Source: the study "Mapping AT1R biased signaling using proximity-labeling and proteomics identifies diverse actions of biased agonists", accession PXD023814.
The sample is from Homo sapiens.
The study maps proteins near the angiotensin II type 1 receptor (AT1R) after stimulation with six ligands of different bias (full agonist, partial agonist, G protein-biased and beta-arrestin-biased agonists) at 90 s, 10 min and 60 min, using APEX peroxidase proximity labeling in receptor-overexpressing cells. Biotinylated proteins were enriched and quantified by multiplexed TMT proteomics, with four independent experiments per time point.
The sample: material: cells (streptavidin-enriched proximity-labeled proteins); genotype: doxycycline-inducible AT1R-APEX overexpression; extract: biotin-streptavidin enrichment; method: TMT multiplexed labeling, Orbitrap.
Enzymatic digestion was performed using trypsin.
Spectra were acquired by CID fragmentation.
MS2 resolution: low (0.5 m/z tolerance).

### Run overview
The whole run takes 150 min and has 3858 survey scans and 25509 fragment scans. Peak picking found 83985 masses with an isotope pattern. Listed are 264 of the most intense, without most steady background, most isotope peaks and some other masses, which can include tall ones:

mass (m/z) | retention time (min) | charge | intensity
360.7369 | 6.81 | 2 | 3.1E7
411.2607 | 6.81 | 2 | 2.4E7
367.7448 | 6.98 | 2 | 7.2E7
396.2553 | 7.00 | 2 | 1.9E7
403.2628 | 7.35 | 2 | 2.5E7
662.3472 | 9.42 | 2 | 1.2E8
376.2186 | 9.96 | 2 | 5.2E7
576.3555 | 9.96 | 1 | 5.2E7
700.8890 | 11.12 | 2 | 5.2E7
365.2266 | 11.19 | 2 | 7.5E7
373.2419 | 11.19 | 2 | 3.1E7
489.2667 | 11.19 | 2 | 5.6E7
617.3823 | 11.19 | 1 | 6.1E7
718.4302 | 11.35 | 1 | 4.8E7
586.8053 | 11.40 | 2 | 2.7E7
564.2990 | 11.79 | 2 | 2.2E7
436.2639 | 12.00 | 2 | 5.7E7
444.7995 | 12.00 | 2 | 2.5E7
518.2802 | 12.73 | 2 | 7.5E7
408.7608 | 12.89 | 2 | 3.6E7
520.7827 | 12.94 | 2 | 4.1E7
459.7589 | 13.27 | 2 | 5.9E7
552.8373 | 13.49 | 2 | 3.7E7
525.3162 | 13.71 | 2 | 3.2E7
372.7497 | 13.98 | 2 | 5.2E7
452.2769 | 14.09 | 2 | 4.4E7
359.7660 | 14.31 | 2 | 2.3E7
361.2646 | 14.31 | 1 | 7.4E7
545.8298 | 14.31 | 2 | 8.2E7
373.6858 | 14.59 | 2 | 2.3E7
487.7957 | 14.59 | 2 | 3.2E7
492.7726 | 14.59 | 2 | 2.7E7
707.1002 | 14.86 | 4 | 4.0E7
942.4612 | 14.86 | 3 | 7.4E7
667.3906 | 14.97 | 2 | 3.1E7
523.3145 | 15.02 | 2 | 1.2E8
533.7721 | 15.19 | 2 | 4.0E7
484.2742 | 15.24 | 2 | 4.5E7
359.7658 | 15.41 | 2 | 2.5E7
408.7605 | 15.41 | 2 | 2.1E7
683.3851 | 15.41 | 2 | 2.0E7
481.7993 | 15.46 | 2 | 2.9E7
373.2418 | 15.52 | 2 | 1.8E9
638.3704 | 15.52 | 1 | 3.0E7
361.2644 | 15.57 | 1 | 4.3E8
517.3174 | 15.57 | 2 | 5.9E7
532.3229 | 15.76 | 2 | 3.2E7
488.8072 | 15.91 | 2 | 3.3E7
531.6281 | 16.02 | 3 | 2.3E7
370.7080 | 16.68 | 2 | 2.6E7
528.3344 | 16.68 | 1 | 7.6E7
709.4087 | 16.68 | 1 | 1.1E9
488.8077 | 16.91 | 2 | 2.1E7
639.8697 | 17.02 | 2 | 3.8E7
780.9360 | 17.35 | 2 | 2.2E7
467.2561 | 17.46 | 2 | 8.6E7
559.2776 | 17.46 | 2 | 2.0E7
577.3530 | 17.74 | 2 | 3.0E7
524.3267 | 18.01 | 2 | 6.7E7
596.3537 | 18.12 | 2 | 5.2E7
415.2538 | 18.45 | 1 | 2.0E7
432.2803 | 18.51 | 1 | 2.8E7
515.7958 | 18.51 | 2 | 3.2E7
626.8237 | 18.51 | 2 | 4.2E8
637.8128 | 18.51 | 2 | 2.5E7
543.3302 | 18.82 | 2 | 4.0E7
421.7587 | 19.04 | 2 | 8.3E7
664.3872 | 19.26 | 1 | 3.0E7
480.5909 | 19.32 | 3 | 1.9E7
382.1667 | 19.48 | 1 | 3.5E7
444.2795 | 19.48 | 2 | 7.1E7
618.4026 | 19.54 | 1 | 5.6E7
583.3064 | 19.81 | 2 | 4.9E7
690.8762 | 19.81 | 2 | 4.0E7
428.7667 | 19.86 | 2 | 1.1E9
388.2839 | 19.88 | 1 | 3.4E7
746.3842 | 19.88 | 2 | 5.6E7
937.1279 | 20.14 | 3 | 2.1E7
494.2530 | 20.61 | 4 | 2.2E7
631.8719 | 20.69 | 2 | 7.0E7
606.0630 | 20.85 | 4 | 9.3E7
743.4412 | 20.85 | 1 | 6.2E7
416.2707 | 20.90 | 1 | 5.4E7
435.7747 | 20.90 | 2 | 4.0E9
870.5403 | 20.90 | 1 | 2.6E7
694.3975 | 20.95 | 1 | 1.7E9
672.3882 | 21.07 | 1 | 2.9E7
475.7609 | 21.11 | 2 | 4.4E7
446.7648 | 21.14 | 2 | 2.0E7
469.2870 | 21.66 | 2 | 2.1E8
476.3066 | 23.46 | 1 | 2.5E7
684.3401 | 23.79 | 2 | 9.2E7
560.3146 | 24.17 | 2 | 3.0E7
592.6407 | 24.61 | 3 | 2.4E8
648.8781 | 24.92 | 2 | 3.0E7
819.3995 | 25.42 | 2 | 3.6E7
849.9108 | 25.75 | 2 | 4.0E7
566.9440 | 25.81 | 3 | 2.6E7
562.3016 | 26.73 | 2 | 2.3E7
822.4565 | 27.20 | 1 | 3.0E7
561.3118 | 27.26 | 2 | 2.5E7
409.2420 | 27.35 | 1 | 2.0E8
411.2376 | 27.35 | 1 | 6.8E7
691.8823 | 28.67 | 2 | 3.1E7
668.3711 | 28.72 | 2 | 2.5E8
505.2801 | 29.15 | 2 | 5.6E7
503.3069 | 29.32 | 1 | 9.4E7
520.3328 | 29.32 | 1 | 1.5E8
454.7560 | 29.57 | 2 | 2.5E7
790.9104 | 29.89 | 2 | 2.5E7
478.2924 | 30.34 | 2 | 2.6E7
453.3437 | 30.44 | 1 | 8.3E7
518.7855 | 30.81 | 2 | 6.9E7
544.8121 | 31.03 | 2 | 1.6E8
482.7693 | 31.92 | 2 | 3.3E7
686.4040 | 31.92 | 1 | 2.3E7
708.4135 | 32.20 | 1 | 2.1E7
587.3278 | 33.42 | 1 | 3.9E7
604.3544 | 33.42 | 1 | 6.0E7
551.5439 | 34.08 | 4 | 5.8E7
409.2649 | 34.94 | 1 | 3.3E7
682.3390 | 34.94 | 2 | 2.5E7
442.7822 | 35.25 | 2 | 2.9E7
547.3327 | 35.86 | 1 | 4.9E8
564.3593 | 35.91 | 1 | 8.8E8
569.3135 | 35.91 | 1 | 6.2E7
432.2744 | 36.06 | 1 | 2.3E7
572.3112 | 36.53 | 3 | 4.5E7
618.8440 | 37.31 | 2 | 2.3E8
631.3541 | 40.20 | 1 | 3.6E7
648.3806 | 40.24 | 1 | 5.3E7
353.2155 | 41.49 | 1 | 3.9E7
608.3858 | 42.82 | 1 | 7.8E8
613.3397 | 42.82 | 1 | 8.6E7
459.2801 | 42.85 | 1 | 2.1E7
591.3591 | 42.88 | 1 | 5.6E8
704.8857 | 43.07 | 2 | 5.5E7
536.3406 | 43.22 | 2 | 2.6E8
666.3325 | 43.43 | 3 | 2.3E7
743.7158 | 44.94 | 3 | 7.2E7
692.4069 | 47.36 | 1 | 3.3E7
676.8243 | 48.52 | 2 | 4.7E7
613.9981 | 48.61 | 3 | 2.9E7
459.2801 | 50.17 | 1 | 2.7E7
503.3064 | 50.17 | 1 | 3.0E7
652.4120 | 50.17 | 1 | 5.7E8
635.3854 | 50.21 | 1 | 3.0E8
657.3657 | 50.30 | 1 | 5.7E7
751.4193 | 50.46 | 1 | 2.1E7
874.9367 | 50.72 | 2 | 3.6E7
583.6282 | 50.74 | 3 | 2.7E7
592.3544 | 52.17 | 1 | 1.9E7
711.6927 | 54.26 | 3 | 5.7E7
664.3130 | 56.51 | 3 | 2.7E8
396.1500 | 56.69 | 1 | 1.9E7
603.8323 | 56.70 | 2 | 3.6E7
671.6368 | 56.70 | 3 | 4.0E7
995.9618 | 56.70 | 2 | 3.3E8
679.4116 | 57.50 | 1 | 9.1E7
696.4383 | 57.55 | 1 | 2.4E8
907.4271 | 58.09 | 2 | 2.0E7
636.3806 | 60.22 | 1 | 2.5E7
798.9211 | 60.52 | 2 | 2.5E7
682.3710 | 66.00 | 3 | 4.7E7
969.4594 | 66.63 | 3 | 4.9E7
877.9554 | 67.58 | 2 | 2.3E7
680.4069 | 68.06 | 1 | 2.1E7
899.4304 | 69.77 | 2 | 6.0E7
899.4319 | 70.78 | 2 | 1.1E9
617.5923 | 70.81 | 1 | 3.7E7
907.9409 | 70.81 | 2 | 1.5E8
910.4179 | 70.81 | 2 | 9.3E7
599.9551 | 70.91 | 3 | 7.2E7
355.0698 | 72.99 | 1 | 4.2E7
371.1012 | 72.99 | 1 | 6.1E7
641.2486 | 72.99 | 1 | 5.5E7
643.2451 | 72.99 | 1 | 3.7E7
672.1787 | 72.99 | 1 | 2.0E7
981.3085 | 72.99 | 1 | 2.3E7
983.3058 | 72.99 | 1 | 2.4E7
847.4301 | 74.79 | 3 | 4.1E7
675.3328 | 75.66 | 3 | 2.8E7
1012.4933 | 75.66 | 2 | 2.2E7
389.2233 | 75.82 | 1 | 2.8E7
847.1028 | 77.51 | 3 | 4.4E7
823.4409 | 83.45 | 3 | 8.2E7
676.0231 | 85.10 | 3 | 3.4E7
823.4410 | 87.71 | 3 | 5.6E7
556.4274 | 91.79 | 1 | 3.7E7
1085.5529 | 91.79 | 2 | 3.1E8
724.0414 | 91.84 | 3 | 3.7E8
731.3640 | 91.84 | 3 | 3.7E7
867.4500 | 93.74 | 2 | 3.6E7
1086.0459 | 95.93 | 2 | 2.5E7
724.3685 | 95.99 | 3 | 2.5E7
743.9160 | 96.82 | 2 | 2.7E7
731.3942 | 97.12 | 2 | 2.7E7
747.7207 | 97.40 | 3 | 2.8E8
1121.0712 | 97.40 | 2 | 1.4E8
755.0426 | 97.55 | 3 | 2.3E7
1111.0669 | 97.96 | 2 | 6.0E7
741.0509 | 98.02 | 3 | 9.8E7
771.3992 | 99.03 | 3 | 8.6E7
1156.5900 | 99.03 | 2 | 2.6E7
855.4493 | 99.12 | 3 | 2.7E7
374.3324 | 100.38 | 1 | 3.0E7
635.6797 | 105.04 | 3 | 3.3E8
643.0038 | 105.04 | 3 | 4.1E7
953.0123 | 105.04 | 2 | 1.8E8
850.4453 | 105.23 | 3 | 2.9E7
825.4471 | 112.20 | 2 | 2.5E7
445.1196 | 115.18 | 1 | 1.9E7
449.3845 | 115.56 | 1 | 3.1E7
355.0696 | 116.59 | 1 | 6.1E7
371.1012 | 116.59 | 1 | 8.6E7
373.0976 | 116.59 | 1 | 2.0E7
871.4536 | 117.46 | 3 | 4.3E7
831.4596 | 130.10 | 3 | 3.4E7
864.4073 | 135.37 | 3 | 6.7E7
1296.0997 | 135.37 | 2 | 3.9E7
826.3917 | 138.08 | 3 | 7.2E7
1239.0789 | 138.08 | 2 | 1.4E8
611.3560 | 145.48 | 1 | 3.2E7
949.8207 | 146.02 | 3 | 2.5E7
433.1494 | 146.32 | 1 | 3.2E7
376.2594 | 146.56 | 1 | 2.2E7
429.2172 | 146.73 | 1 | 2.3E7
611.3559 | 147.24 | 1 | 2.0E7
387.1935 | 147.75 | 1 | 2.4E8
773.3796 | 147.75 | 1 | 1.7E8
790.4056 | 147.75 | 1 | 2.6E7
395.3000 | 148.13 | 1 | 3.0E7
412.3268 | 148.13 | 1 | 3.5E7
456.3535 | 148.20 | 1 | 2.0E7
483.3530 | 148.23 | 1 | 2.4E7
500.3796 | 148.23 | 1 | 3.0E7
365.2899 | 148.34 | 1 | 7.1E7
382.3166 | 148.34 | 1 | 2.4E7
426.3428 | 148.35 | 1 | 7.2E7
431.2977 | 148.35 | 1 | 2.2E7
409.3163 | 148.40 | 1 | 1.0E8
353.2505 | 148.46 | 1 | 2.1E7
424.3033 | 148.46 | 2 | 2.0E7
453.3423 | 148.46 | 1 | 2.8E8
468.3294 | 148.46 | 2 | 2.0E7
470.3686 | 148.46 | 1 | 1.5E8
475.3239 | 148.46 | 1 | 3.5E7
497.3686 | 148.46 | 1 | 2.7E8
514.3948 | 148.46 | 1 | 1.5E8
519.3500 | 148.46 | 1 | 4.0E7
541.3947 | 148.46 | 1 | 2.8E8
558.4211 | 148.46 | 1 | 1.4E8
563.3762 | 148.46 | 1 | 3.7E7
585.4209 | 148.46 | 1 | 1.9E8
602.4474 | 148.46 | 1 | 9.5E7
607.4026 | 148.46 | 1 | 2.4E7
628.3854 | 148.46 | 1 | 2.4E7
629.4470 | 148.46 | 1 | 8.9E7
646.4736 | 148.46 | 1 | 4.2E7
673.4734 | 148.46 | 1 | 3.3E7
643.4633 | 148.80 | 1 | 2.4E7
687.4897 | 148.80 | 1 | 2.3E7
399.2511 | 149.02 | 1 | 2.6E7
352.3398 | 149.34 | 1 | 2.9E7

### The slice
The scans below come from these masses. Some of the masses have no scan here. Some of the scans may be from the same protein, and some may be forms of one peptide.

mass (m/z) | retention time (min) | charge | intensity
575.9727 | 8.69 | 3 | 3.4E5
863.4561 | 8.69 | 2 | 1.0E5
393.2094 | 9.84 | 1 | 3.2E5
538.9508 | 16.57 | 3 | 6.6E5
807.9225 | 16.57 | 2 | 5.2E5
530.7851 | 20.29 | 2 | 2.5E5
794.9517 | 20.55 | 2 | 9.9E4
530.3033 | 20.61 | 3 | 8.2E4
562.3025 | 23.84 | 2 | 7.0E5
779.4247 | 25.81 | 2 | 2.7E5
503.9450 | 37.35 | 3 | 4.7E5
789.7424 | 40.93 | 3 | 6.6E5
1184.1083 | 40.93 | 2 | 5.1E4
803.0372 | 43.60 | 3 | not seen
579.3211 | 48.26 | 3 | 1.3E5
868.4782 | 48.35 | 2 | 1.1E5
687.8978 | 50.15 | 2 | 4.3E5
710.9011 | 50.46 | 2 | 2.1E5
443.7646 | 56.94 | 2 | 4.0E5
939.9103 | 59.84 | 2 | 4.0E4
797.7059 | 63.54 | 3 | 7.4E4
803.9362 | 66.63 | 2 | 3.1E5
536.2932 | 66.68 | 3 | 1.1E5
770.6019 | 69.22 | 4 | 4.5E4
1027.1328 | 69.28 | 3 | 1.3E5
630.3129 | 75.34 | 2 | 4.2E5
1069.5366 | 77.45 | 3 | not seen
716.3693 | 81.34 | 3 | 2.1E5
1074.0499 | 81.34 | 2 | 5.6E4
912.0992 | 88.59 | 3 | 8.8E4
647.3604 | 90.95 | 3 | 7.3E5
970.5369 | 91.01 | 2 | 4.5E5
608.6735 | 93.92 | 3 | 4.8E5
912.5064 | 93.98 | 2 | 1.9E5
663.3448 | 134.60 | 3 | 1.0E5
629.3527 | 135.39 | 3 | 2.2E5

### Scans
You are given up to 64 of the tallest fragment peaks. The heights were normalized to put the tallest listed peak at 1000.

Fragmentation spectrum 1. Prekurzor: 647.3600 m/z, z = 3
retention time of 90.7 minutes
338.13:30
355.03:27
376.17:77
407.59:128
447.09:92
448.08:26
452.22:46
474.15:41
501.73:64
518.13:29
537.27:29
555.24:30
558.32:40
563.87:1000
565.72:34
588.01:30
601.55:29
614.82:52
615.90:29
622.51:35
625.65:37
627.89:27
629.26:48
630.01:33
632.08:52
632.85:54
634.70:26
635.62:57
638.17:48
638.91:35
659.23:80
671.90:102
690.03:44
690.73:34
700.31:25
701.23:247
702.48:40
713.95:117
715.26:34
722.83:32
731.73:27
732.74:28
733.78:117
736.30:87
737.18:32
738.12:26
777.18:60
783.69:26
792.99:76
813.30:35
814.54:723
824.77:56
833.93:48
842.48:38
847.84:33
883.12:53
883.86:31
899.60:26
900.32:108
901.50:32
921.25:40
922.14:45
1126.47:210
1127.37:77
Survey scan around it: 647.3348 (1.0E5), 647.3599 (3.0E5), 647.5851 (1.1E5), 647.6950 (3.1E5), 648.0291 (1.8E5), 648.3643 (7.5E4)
Ions assigned: 659.23 is y6 | 900.32 is y8 +QI | 1126.47 is y10 +PE | 563.87 is y10^2+ | 701.23 is b4 | 814.54 is b5 +I | 407.59 is b5^2+ | 733.78 is y13^2+ or b11^2+ | 901.50 is y8 isotope | 1127.37 is y10 isotope
Candidates, best first: {"(+229.16)-EDNLIPEQINASIVR": "90%"}
Protein: Tyrosine-protein phosphatase non-receptor type 13 (PTPN13, Q12923)

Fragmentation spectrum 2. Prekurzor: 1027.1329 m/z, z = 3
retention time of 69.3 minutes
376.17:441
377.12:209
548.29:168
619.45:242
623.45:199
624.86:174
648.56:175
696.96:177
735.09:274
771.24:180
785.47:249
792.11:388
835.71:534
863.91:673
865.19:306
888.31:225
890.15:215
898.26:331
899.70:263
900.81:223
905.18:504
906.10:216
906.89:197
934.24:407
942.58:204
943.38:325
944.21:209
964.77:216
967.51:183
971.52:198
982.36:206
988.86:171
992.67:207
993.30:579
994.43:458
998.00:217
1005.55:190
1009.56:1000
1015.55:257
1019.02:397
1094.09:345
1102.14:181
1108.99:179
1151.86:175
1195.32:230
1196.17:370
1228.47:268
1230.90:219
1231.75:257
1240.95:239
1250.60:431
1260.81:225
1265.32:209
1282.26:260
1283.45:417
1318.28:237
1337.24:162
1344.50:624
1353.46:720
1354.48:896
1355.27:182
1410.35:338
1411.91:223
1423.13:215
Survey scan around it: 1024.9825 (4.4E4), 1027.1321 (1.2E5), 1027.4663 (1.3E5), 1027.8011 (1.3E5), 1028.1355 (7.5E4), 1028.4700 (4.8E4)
Ions assigned: 376.17 is y1 +K(+229.16) | 905.18 is y6 | 792.11 is y12^2+ | 863.91 is y14^2+ +GS | 899.70 is y15^2+ +A | 943.38 is y16^2+ +S | 1344.50 is y23^2+ | 735.09 is b4 | 1094.09 is b7 +EET | 1195.32 is b8 +T | 1282.26 is b9 +S | 1353.46 is b10 +A | 1230.90 is b21^2+ | 1265.32 is b9-NH3 | 835.71 is y13^2+ or b14^2+ | 993.30 is b6 or y17^2+ | 1410.35 is y10 or b11 | 906.10 is y6 isotope
Candidates, best first: {"(+229.16)-YNLDEETTSAGSGDDFDQGDNGWK(+229.16)": "99%"}
Protein: Transmembrane 9 superfamily member 1 (TM9SF1, O15321)

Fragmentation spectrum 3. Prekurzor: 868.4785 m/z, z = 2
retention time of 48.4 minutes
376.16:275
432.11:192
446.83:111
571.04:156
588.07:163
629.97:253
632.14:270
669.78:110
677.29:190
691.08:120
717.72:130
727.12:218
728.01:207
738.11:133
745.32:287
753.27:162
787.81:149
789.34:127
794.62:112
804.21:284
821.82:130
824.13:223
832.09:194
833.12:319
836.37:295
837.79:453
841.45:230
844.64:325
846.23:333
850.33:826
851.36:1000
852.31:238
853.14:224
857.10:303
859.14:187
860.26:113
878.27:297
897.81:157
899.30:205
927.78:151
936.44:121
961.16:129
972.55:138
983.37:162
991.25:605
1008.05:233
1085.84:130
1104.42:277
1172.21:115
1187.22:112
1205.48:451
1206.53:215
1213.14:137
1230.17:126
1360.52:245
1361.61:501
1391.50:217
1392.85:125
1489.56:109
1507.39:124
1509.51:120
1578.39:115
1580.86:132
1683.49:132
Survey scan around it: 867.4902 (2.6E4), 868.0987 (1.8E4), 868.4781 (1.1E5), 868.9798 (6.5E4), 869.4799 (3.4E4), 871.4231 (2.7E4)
Ions assigned: 376.16 is y1 +K(+229.16) | 677.29 is y4 +GED | 878.27 is y6 +NS | 991.25 is y7 +L | 1104.42 is y8 +I | 1205.48 is y9 +T | 1391.50 is y11 +SV | 432.11 is b2 +(+229.16)-DS | 632.14 is b4 +VT | 745.32 is b5 +I | 1360.52 is b11 | 1206.53 is y9 isotope
Candidates, best first: {"(+229.16)-DSVTILNSGEDK(+229.16)": "99%"}
Protein: Inositol polyphosphate 5-phosphatase OCRL (OCRL, Q01968)

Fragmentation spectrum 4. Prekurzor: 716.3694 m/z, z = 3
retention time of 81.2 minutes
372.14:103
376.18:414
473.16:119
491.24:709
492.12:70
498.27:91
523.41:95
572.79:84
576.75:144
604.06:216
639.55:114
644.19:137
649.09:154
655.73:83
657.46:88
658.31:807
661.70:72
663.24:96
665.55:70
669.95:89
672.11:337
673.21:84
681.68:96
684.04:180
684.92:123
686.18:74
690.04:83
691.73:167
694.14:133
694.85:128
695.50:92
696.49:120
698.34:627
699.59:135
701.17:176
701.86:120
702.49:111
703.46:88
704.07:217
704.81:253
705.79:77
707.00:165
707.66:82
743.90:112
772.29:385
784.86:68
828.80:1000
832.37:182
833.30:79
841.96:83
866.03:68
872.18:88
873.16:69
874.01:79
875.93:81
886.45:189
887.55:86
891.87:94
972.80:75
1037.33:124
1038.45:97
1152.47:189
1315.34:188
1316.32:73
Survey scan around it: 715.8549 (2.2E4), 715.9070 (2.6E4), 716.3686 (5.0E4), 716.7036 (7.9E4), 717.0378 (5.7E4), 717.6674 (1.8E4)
Ions assigned: 376.18 is y1 +K(+229.16) | 491.24 is y2 +D | 604.06 is y3 +L | 832.37 is y5 +LD | 694.85 is y9^2+ | 372.14 is b2 +(+229.16)-AA | 672.11 is b6 | 1037.33 is b9 +SDY | 1152.47 is b10 +D | 576.75 is b10^2+ | 1315.34 is b11 +Y | 658.31 is b11^2+ | 772.29 is b13^2+ +LD | 828.80 is b14^2+ +L | 886.45 is b15^2+ +D | 473.16 is y2-H2O | 701.17 is y4-H2O | 498.27 is y6^2+ or b4-H2O | 492.12 is y2 isotope | 673.21 is b6 isotope | 833.30 is y5 isotope | 1038.45 is b9 isotope | 1316.32 is b11 isotope
Candidates, best first: {"(+229.16)-AAGSGVSDYDYLDLDK(+229.16)": "99%"}
Protein: E3 ubiquitin-protein ligase TRIM9 (TRIM9, Q9C026)

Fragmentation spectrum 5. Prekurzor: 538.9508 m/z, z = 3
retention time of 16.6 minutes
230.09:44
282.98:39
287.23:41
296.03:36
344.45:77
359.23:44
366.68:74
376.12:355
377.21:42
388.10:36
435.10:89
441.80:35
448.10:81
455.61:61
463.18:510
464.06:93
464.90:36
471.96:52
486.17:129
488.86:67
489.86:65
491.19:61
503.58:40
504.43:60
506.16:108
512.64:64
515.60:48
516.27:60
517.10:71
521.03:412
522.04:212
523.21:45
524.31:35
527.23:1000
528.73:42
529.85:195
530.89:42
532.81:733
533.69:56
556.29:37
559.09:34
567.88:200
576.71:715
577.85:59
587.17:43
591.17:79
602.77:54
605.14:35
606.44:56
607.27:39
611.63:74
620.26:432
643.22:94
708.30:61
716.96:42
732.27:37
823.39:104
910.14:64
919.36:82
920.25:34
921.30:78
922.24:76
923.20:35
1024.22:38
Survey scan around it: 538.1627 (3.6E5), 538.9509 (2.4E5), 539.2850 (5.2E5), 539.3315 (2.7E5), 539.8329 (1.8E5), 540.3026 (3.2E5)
Ions assigned: 376.12 is y1 +K(+229.16) | 463.18 is y2 +S | 591.17 is y3 +Q | 708.30 is b4 | 823.39 is b5 +D | 1024.22 is b7 +SN | 576.71 is b8^2+ +Q | 620.26 is b9^2+ +S | 567.88 is b8-H2O^2+ | 532.81 is parent-H2O^3+ | 377.21 is y1 isotope | 464.06 is y2 isotope
Candidates, best first: {"(+229.16)-ETFTDSNQSK(+229.16)": "99%"}
Protein: Tyrosine-protein phosphatase non-receptor type 13 (PTPN13, Q12923)

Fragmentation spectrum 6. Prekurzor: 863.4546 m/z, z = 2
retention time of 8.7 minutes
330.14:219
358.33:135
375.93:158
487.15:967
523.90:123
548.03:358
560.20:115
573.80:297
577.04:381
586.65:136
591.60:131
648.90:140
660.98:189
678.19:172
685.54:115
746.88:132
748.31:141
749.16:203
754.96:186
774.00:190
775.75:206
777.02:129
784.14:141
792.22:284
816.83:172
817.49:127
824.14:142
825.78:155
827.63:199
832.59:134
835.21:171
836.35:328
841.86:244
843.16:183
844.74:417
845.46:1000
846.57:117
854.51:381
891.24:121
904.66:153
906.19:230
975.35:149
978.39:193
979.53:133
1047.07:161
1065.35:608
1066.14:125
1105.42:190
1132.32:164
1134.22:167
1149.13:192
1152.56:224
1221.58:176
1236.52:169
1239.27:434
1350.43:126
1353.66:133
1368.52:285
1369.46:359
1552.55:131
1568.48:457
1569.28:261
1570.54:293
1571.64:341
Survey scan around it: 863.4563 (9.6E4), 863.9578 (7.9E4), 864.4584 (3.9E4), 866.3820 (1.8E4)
Ions assigned: 375.93 is y1 +K(+229.16) | 577.04 is y3 +SN | 678.19 is y4 +T | 792.22 is y5 +N | 891.24 is y6 +V | 978.39 is y7 +S | 1065.35 is y8 +S | 1152.56 is y9 +S | 1239.27 is y10 +S | 1368.52 is y11 +E | 487.15 is b2 +(+229.16)-QE | 660.98 is b4 +SS | 748.31 is b5 +S | 835.21 is b6 +S | 1236.52 is b10 | 1350.43 is b11 +N | 560.20 is y3-NH3 | 1132.32 is b9-NH3 | 330.14 is a1 | 854.51 is parent-H2O^2+ | 979.53 is y7 isotope
Candidates, best first: {"(+229.16)-QESSSSVNTSNK(+229.16)": "99%"}
Protein: Tyrosine-protein phosphatase non-receptor type 13 (PTPN13, Q12923)

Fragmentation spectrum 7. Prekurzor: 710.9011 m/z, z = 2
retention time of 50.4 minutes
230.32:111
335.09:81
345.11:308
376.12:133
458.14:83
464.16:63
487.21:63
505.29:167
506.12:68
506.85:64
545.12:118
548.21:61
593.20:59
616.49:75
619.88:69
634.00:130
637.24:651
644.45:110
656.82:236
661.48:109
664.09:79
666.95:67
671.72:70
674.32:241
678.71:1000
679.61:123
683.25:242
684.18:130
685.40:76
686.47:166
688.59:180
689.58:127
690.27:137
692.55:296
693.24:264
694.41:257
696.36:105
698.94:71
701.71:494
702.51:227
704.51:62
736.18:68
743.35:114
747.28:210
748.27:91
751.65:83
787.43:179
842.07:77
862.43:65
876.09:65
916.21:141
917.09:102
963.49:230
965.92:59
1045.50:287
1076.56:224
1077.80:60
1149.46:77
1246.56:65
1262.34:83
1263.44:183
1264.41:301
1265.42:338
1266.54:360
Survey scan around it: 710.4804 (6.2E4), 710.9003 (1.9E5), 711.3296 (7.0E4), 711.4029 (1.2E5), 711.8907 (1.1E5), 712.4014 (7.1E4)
Ions assigned: 376.12 is y1 +K(+229.16) | 505.29 is y2 +E | 747.28 is y4 +LE | 963.49 is y6 +SE | 1076.56 is y7 +L | 345.11 is b1 +(+229.16)-D | 458.14 is b2 +L | 674.32 is b4 +SE | 787.43 is b5 +L | 1045.50 is b7 +EE | 487.21 is y2-H2O | 701.71 is parent-H2O^2+ | 506.12 is y2 isotope | 748.27 is y4 isotope
Candidates, best first: {"(+229.16)-DLSELEEK(+229.16)": "99%"}
Protein: Leucine carboxyl methyltransferase 1 (LCMT1, Q9UIC8)

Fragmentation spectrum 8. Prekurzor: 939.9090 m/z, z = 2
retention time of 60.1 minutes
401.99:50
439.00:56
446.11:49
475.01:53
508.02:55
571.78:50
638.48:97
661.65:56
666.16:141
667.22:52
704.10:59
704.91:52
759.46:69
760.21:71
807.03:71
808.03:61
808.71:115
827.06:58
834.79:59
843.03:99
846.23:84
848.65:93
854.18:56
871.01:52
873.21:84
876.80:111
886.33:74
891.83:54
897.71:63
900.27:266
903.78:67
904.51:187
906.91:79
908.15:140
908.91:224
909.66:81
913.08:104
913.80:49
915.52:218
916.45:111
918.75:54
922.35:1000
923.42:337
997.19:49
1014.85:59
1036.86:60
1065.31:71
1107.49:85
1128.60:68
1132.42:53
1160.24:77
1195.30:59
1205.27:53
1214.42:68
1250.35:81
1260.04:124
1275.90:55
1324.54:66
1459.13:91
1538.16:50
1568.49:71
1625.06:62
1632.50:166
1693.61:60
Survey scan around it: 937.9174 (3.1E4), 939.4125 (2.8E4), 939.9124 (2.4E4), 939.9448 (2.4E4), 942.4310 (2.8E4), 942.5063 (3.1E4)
Ions assigned: -
Candidates, best first: unassigned

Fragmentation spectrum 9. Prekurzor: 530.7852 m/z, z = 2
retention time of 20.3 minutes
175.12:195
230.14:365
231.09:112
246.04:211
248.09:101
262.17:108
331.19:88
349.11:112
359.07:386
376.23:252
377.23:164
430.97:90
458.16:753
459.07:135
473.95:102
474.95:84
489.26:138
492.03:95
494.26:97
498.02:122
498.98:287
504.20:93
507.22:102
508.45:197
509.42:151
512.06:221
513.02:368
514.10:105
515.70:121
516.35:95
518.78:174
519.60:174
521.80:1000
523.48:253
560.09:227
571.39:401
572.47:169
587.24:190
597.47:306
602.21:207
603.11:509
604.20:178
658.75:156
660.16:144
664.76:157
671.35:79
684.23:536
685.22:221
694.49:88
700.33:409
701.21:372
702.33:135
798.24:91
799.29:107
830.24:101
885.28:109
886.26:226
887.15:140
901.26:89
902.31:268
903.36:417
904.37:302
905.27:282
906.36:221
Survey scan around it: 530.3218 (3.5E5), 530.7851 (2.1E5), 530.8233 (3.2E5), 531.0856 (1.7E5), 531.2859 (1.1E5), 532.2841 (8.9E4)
Ions assigned: 175.12 is y1 +R | 458.16 is y4 +GPE | 587.24 is y5 +E | 684.23 is y6 +P | 603.11 is b3 +(+229.16)-FPE | 660.16 is b4 +G | 886.26 is b6 +PE | 349.11 is a1 | 521.80 is parent-H2O^2+ | 459.07 is y4 isotope | 604.20 is b3 isotope | 685.22 is y6 isotope | 887.15 is b6 isotope
Candidates, best first: {"(+229.16)-FPEGPER": "45%", "something else": "55%"}
Protein: Rho guanine nucleotide exchange factor 2 (ARHGEF2, Q92974) (or a close relative), if the peptide is right

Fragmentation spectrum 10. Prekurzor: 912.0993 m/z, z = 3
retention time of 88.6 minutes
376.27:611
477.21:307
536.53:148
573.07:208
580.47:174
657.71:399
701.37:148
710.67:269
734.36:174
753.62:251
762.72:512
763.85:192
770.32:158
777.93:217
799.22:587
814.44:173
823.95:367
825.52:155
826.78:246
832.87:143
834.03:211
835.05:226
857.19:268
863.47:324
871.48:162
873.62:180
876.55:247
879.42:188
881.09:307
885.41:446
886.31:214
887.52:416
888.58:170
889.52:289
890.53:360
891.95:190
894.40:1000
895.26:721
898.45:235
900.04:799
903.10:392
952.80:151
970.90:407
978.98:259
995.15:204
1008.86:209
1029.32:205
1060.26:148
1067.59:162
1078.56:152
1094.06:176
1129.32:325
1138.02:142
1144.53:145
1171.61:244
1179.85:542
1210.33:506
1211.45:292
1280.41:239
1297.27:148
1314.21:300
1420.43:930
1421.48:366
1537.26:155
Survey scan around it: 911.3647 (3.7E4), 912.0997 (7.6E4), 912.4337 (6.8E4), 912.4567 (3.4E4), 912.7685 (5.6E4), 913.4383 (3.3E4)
Ions assigned: 376.27 is y1 +K(+229.16) | 477.21 is y2 +T | 657.71 is y9^2+ | 762.72 is y11^2+ +PL | 835.05 is y13^2+ +GS | 1138.02 is y18^2+ | 1210.33 is b9 | 1420.43 is b11 +PL | 710.67 is b11^2+ | 823.95 is b13^2+ +PE | 978.98 is b15^2+ +YF | 1029.32 is b16^2+ +T | 1094.06 is b17^2+ +E | 1129.32 is b18^2+ +A | 1179.85 is b19^2+ +T | 1211.45 is b9 isotope | 1421.48 is b11 isotope
Candidates, best first: {"(+229.16)-TEDTDC(+57.02)DGSPLPEYFTEATK(+229.16)": "90%"}
Protein: Tyrosine-protein phosphatase non-receptor type 13 (PTPN13, Q12923)

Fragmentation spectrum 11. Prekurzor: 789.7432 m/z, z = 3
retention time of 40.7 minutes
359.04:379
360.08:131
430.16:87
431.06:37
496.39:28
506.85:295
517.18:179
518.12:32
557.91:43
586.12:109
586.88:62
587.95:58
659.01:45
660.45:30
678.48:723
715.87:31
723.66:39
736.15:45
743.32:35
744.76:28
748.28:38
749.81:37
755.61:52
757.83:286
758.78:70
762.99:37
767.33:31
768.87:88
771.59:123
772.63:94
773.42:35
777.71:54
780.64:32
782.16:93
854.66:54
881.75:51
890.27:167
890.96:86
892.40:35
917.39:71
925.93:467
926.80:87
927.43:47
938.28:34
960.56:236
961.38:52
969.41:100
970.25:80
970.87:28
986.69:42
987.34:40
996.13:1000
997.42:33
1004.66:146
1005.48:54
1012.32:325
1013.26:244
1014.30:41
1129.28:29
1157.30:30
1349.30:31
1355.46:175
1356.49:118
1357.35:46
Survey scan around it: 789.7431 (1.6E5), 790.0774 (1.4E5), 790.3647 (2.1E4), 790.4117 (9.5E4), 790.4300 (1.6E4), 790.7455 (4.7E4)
Ions assigned: 430.16 is y4 | 517.18 is y5 +S | 1012.32 is y10 | 506.85 is y10^2+ | 749.81 is y15^2+ | 586.12 is b3 +(+229.16)-ENL | 782.16 is b5 +PV | 1355.46 is b11 | 678.48 is b11^2+ | 890.27 is b15^2+ | 925.93 is b16^2+ +A | 969.41 is b17^2+ +S | 938.28 is b7-H2O | 960.56 is b17-H2O^2+ | 359.04 is y3 or b1 | 996.13 is b18-H2O^2+ or y20-H2O^2+ | 1004.66 is y20^2+ or b18^2+ | 518.12 is y5 isotope | 1013.26 is y10 isotope | 1356.49 is b11 isotope
Candidates, best first: {"(+229.16)-ENLPVSSDGNLPQQAASAPSR": "90%"}
Protein: Apoptosis-stimulating of p53 protein 2 (TP53BP2, Q13625)

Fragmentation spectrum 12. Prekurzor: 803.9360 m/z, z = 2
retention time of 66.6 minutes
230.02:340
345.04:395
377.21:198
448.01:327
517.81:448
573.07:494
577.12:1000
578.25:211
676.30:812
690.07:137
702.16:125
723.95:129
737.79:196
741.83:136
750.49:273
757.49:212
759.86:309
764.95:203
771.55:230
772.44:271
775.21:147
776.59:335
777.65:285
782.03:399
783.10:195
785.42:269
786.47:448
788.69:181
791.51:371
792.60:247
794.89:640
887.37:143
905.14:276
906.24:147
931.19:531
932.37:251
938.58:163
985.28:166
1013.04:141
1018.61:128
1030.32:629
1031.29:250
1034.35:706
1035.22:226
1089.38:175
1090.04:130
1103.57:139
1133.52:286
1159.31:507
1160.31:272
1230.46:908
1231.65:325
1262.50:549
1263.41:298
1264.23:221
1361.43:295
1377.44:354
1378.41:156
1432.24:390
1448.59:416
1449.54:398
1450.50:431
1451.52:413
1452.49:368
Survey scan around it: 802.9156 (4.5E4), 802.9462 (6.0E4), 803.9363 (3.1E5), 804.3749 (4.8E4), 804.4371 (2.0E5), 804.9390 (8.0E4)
Ions assigned: 345.04 is y3 +VAR | 573.07 is y5 +VE | 702.16 is y6 +E | 931.19 is y8 +TQ | 1030.32 is y9 +V | 1159.31 is y10 +E | 1230.46 is y11 +A | 377.21 is b1 +(+229.16)-F | 448.01 is b2 +A | 577.12 is b3 +E | 676.30 is b4 +V | 1034.35 is b7 +TQE | 1133.52 is b8 +V | 1262.50 is b9 +E | 1361.43 is b10 +V | 887.37 is b6-H2O | 794.89 is parent-H2O^2+ | 578.25 is b3 isotope | 932.37 is y8 isotope | 1031.29 is y9 isotope | 1035.22 is b7 isotope | 1160.31 is y10 isotope | 1231.65 is y11 isotope | 1263.41 is b9 isotope
Candidates, best first: {"(+229.16)-FAEVTQEVEVAR": "99%"}
Protein: Kinesin-like protein KIF23 (KIF23, Q02241)

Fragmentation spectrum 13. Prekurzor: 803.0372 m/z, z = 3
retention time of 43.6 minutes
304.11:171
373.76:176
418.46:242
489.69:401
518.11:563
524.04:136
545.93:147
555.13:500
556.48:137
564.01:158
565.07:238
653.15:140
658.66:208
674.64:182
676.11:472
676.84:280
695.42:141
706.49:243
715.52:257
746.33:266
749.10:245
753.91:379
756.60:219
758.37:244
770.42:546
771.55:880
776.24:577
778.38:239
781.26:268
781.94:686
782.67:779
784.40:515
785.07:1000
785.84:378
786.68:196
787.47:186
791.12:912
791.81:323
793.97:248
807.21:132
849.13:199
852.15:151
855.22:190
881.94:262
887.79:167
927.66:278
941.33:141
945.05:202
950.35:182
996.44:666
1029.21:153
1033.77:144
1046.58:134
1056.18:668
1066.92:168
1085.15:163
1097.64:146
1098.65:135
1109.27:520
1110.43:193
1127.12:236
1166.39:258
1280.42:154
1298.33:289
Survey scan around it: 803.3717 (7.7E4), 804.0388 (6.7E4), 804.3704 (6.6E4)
Ions assigned: 304.11 is y2 +ER | 518.11 is y4 +TL | 941.33 is y7 +M(+15.99)EM(+15.99) | 1056.18 is y8 +D | 564.01 is y9^2+ +A | 1298.33 is y11 +GN | 706.49 is y12^2+ +L | 770.42 is y13^2+ +Q | 565.07 is b3 +(+229.16)-STF | 781.26 is b5 +TD | 1109.27 is b8 +SQL | 1166.39 is b9 +G | 1280.42 is b10 +N | 676.11 is b11^2+ +A | 807.21 is b13^2+ +DM(+15.99) | 776.24 is y6-H2O | 555.13 is b8^2+ or y9-H2O^2+ | 1110.43 is b8 isotope
Candidates, best first: {"(+229.16)-STFTDSQLGNADM(+15.99)EM(+15.99)TLER": "99%"}
Protein: Plakophilin-2 (PKP2, Q99959)

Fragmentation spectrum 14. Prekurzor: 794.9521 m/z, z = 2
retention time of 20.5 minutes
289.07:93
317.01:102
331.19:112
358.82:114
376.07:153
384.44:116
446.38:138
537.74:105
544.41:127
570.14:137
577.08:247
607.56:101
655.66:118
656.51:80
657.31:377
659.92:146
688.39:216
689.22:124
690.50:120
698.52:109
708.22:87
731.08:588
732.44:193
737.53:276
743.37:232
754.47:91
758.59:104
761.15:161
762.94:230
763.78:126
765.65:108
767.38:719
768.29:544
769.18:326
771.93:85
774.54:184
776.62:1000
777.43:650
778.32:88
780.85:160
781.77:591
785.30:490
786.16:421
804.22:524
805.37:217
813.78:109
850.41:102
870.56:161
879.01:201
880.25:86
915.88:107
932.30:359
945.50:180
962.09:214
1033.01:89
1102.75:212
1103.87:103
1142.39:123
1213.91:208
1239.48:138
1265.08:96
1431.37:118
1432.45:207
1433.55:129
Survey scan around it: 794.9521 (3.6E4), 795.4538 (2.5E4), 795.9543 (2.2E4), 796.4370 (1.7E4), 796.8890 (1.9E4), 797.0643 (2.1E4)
Ions assigned: 376.07 is y1 +K(+229.16) | 657.31 is y4 +PLA | 785.30 is y5 +Q | 1102.75 is y8 +TTD | 804.22 is b5 | 932.30 is b6 +Q | 1142.39 is b8 +PL | 570.14 is b3-H2O | 331.19 is a1 | 805.37 is b5 isotope | 1103.87 is y8 isotope
Candidates, best first: {"(+229.16)-EQTTDQPLAK(+229.16)": "99%"}
Protein: Mucosa-associated lymphoid tissue lymphoma translocation protein 1 (MALT1, Q9UDY8)

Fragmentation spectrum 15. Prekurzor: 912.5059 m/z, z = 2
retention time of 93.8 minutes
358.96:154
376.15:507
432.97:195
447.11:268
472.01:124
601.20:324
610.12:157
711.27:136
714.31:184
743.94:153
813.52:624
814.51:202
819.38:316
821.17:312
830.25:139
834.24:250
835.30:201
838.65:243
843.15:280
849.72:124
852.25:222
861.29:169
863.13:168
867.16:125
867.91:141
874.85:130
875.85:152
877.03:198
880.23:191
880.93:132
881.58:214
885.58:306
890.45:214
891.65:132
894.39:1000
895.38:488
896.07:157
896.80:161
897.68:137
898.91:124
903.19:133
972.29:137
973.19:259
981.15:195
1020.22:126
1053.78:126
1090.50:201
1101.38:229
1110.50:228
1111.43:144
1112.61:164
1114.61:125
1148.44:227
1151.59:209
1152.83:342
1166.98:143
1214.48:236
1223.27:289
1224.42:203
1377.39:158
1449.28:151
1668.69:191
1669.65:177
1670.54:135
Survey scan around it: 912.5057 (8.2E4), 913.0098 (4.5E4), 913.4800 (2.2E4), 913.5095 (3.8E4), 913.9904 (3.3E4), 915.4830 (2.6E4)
Ions assigned: 376.15 is y1 +K(+229.16) | 447.11 is y2 +A | 610.12 is y3 +Y | 852.25 is y5 +EL | 1110.50 is y7 +EE | 358.96 is b1 +(+229.16)-E | 472.01 is b2 +L | 601.20 is b3 +E | 714.31 is b4 +L | 972.29 is b6 +EE | 1101.38 is b7 +E | 1214.48 is b8 +L | 1111.43 is y7 isotope
Candidates, best first: {"(+229.16)-ELELEEELYAK(+229.16)": "99%"}
Protein: Piezo-type mechanosensitive ion channel component 1 (PIEZO1, Q92508)

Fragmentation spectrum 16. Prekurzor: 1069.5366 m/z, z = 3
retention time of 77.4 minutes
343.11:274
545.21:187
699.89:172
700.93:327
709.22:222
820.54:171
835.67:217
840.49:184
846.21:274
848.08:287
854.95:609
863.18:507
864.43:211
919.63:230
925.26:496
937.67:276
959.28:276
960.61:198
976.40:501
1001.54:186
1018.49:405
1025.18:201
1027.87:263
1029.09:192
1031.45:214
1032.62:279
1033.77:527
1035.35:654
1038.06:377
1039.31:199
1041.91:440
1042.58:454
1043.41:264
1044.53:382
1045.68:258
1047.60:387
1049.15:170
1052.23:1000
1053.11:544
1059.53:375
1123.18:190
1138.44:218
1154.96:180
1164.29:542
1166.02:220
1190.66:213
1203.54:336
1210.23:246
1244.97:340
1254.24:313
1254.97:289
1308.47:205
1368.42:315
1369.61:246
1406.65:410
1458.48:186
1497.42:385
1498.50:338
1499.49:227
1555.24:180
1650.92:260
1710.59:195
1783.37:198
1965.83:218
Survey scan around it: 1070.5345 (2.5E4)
Ions assigned: 863.18 is y7 | 854.95 is y16^2+ | 919.63 is y17^2+ +E | 1035.35 is y19^2+ +TE | 343.11 is b1 +(+229.16)-I | 1138.44 is b9 | 1368.42 is b11 +TE | 1497.42 is b12 +E | 1254.24 is b22^2+ | 959.28 is y8-H2O | 1244.97 is b22-H2O^2+ | 846.21 is y7-NH3 or y16-H2O^2+ | 1369.61 is b11 isotope | 1498.50 is b12 isotope
Candidates, best first: {"(+229.16)-ITPEPAVSNTEEPSTTSTASNYPDVLTR": "60%", "something else": "40%"}
Protein: Nuclear pore complex protein Nup153 (NUP153, P49790), if the peptide is right

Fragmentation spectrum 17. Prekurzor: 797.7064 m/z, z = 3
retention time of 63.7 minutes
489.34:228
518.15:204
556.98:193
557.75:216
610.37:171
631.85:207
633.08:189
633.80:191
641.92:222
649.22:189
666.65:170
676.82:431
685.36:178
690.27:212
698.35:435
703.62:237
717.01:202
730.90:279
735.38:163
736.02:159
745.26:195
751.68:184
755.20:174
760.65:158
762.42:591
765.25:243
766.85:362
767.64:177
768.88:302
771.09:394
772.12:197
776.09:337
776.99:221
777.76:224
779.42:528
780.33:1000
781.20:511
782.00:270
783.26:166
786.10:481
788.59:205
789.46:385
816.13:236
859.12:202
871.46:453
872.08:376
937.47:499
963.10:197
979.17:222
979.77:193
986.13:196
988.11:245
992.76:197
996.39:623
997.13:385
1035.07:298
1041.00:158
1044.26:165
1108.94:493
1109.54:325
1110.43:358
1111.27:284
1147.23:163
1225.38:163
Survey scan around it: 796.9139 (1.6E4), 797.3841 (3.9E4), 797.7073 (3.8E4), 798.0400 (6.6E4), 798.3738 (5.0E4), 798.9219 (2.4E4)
Compared with scan 13, the neutral mass is about 15.99 Da lighter. The peaks in common include scan 13's b8 and y4. Shifted by that mass, divided by the ion's charge: that scan's y12^2+ to 698.35, y13^2+ to 762.42.
Ions assigned: 518.15 is y4 | 649.22 is y5 +M | 1225.38 is y10 | 641.92 is y11^2+ +G | 698.35 is y12^2+ +L | 762.42 is y13^2+ +Q | 996.39 is b7 | 1109.54 is b8 +L | 676.82 is b11^2+ +GNA | 872.08 is b14^2+ +DM(+15.99)E | 937.47 is b15^2+ +M | 988.11 is b16^2+ +T | 1108.94 is b18^2+ +LE
Candidates, best first: {"(+229.16)-STFTDSQLGNADM(+15.99)EMTLER": "95%"}
Protein: Plakophilin-2 (PKP2, Q99959)

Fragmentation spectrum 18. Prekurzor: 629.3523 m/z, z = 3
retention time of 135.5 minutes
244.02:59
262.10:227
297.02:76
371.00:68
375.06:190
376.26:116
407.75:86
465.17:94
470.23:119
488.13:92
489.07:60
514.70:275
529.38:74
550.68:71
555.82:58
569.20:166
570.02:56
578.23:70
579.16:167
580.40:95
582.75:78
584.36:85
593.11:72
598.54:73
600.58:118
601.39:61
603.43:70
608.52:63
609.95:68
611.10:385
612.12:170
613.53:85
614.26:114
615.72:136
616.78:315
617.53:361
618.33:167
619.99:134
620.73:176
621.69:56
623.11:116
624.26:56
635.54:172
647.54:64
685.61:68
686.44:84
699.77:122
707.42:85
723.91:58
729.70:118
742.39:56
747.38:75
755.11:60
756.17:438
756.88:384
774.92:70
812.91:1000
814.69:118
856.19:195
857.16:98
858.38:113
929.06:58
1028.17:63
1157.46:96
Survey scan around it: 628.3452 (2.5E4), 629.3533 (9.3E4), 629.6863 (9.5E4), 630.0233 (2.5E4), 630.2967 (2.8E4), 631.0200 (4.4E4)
Ions assigned: 262.10 is y2 +SR | 616.78 is y5 +QII | 729.70 is y6 +I | 686.44 is b4 | 814.69 is b5 +Q | 756.17 is b11^2+ | 812.91 is b12^2+ +I | 598.54 is y5-H2O
Candidates, best first: {"(+229.16)-DDLIQDVEIQIISR": "99%"}
Protein: Glutathione S-transferase C-terminal domain-containing protein (GSTCD, Q8NEC7)

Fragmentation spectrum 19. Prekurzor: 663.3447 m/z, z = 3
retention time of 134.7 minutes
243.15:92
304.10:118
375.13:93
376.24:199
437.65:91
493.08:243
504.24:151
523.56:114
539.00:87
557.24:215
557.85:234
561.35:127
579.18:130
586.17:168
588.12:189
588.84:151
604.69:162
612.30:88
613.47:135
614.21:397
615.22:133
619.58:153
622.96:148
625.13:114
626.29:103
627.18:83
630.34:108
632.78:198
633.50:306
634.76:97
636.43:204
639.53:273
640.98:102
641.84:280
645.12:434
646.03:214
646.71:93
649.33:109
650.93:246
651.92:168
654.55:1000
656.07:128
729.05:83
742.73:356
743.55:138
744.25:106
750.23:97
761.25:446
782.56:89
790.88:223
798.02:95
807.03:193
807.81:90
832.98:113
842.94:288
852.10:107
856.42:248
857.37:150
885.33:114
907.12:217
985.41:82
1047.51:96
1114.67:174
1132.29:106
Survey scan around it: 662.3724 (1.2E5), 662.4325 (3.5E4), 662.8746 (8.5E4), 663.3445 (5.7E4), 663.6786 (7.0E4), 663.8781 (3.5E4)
Ions assigned: 304.10 is y2 +ER | 375.13 is y3 +A | 504.24 is y4 +E | 633.50 is y5 +E | 761.25 is y6 +Q | 437.65 is y7^2+ +I | 557.24 is b3 +(+229.16)-DLV | 856.42 is b5 +WL | 1114.67 is b7 +EE | 614.21 is b8^2+ +I | 742.73 is b10^2+ +QE | 842.94 is b12^2+ +EA | 557.85 is b7^2+ or y9-H2O^2+ | 985.41 is b6 or y8-H2O | 857.37 is b5 isotope
Candidates, best first: {"(+229.16)-DLVWLEEIQEEAER": "99%"}
Protein: Inner centromere protein (INCENP, Q9NQS7)

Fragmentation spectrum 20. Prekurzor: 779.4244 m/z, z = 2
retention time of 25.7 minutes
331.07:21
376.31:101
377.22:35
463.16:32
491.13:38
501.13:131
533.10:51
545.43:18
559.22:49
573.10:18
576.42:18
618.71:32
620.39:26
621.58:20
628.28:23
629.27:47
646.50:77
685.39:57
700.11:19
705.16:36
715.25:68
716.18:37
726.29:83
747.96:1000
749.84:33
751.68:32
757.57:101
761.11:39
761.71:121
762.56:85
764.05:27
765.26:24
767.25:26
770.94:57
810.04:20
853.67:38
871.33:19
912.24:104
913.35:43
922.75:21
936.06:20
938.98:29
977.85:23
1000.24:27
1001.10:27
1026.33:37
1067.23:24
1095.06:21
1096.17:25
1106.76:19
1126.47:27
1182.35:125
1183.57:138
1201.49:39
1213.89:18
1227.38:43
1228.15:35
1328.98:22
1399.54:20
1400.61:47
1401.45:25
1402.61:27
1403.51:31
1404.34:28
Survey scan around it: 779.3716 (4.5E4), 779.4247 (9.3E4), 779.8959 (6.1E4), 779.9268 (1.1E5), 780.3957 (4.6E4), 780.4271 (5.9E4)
Ions assigned: 491.13 is y2 +DK(+229.16) | 912.24 is y5 +YEE | 1126.47 is y7 +TI | 1227.38 is y8 +T | 331.07 is b1 +(+229.16)-T | 533.10 is b3 +TT | 1067.23 is b7 | 1182.35 is b8 +D | 628.28 is b4-H2O | 913.35 is y5 isotope
Candidates, best first: {"(+229.16)-TTTIYEEDK(+229.16)": "99%"}
Protein: Kinesin-like protein KIF23 (KIF23, Q02241)

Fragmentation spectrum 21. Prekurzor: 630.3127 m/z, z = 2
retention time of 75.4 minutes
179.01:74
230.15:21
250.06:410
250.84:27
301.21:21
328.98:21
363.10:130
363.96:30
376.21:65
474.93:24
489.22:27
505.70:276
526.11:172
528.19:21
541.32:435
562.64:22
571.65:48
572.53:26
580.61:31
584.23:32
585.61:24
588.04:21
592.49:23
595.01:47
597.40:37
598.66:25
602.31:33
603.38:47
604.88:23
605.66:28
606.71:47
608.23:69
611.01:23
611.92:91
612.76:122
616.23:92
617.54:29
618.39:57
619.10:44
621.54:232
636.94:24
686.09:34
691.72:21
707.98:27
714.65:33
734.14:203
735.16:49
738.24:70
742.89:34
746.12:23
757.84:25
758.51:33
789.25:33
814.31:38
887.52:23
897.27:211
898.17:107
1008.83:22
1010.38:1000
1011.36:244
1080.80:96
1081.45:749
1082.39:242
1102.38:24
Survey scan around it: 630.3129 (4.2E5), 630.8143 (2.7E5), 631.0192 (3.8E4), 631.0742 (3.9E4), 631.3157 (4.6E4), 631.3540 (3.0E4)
Ions assigned: 179.01 is y1 +C(+57.02) | 250.06 is y2 +A | 363.10 is y3 +I | 526.11 is y4 +Y | 734.14 is b4 | 897.27 is b5 +Y | 1010.38 is b6 +I | 1081.45 is b7 +A | 621.54 is parent-H2O^2+ | 363.96 is y3 isotope | 735.16 is b4 isotope | 898.17 is b5 isotope | 1011.36 is b6 isotope | 1082.39 is b7 isotope
Candidates, best first: {"(+229.16)-EEFVYIAC(+57.02)": "95%"}
Protein: Tyrosine-protein phosphatase non-receptor type 13 (PTPN13, Q12923)

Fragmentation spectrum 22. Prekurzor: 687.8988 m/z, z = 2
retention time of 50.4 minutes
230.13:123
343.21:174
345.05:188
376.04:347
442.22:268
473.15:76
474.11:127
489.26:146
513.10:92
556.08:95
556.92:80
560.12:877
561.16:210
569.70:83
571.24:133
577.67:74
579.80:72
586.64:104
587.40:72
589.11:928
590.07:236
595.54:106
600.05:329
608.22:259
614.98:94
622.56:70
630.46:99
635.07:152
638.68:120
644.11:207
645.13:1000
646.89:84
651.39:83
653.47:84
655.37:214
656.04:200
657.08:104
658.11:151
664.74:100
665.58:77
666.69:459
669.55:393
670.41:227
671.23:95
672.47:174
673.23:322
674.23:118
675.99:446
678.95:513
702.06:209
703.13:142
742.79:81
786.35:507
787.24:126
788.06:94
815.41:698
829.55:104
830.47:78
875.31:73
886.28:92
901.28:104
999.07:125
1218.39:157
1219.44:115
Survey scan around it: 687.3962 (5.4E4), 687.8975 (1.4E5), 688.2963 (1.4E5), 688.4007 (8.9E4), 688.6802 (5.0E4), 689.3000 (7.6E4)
Ions assigned: 376.04 is y1 +K(+229.16) | 560.12 is y3 +PS | 673.23 is y4 +L | 786.35 is y5 +L | 901.28 is y6 +D | 345.05 is b1 +(+229.16)-D | 474.11 is b2 +E | 589.11 is b3 +D | 702.06 is b4 +L | 815.41 is b5 +L | 678.95 is parent-H2O^2+ | 590.07 is b3 isotope | 674.23 is y4 isotope | 787.24 is y5 isotope
Candidates, best first: {"(+229.16)-DEDLLPSK(+229.16)": "95%"}
Protein: Leucine carboxyl methyltransferase 1 (LCMT1, Q9UIC8)

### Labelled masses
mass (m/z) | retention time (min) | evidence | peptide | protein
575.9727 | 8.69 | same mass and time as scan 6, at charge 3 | (+229.16)-QESSSSVNTSNK(+229.16) | PTPN13
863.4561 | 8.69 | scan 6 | (+229.16)-QESSSSVNTSNK(+229.16) | PTPN13
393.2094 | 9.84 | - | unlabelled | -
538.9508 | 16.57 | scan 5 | (+229.16)-ETFTDSNQSK(+229.16) | PTPN13
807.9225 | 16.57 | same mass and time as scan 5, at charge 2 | (+229.16)-ETFTDSNQSK(+229.16) | PTPN13
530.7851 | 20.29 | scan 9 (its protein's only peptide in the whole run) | (+229.16)-FPEGPER (only a guess) | ARHGEF2 (or a close relative), if the peptide is right (rests on one peptide)
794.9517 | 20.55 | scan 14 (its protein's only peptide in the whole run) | (+229.16)-EQTTDQPLAK(+229.16) | MALT1 (rests on one peptide)
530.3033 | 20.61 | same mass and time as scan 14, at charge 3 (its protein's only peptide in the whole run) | (+229.16)-EQTTDQPLAK(+229.16) | MALT1 (rests on one peptide)
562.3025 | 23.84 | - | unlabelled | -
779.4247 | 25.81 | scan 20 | (+229.16)-TTTIYEEDK(+229.16) | KIF23
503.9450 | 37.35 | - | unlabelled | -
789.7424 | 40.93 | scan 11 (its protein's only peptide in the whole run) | (+229.16)-ENLPVSSDGNLPQQAASAPSR | TP53BP2 (rests on one peptide)
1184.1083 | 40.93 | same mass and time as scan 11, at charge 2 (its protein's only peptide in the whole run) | (+229.16)-ENLPVSSDGNLPQQAASAPSR | TP53BP2 (rests on one peptide)
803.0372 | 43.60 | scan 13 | (+229.16)-STFTDSQLGNADM(+15.99)EM(+15.99)TLER | PKP2
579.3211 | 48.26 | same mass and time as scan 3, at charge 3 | (+229.16)-DSVTILNSGEDK(+229.16) | OCRL
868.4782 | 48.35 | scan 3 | (+229.16)-DSVTILNSGEDK(+229.16) | OCRL
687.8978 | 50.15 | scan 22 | (+229.16)-DEDLLPSK(+229.16) | LCMT1
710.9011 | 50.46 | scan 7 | (+229.16)-DLSELEEK(+229.16) | LCMT1
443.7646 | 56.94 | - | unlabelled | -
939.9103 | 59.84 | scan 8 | unlabelled | -
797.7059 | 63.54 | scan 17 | (+229.16)-STFTDSQLGNADM(+15.99)EMTLER | PKP2
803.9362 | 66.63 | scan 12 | (+229.16)-FAEVTQEVEVAR | KIF23
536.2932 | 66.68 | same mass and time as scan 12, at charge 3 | (+229.16)-FAEVTQEVEVAR | KIF23
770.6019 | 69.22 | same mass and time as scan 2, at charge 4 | (+229.16)-YNLDEETTSAGSGDDFDQGDNGWK(+229.16) | TM9SF1
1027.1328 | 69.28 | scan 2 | (+229.16)-YNLDEETTSAGSGDDFDQGDNGWK(+229.16) | TM9SF1
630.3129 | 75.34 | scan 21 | (+229.16)-EEFVYIAC(+57.02) | PTPN13
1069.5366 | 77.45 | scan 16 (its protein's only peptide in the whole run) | (+229.16)-ITPEPAVSNTEEPSTTSTASNYPDVLTR (uncertain) | NUP153, if the peptide is right (rests on one peptide)
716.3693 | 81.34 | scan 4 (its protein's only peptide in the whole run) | (+229.16)-AAGSGVSDYDYLDLDK(+229.16) | TRIM9 (rests on one peptide)
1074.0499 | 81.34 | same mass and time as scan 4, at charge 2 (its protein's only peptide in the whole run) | (+229.16)-AAGSGVSDYDYLDLDK(+229.16) | TRIM9 (rests on one peptide)
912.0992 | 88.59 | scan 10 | (+229.16)-TEDTDC(+57.02)DGSPLPEYFTEATK(+229.16) | PTPN13
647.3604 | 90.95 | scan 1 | (+229.16)-EDNLIPEQINASIVR | PTPN13
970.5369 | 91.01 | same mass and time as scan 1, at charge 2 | (+229.16)-EDNLIPEQINASIVR | PTPN13
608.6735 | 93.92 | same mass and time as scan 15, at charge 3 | (+229.16)-ELELEEELYAK(+229.16) | PIEZO1
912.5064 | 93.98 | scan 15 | (+229.16)-ELELEEELYAK(+229.16) | PIEZO1
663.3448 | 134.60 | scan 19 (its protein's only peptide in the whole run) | (+229.16)-DLVWLEEIQEEAER | INCENP (rests on one peptide)
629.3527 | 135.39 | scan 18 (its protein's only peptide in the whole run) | (+229.16)-DDLIQDVEIQIISR | GSTCD (rests on one peptide)

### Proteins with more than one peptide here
- Scans 1, 5, 6, 10 and 21: 5 peptides of Tyrosine-protein phosphatase non-receptor type 13 (PTPN13, Q12923). These scans cover residues 1294-1303, 1339-1350, 1518-1532, 2099-2118 and 2275-2282 of its 2485 residues.
- Scans 7 and 22: 2 peptides of Leucine carboxyl methyltransferase 1 (LCMT1, Q9UIC8). These scans cover residues 110-117 and 174-181 of its 334 residues.
- Scans 12 and 20: 2 peptides of Kinesin-like protein KIF23 (KIF23, Q02241). These scans cover residues 429-440 and 578-586 of its 960 residues.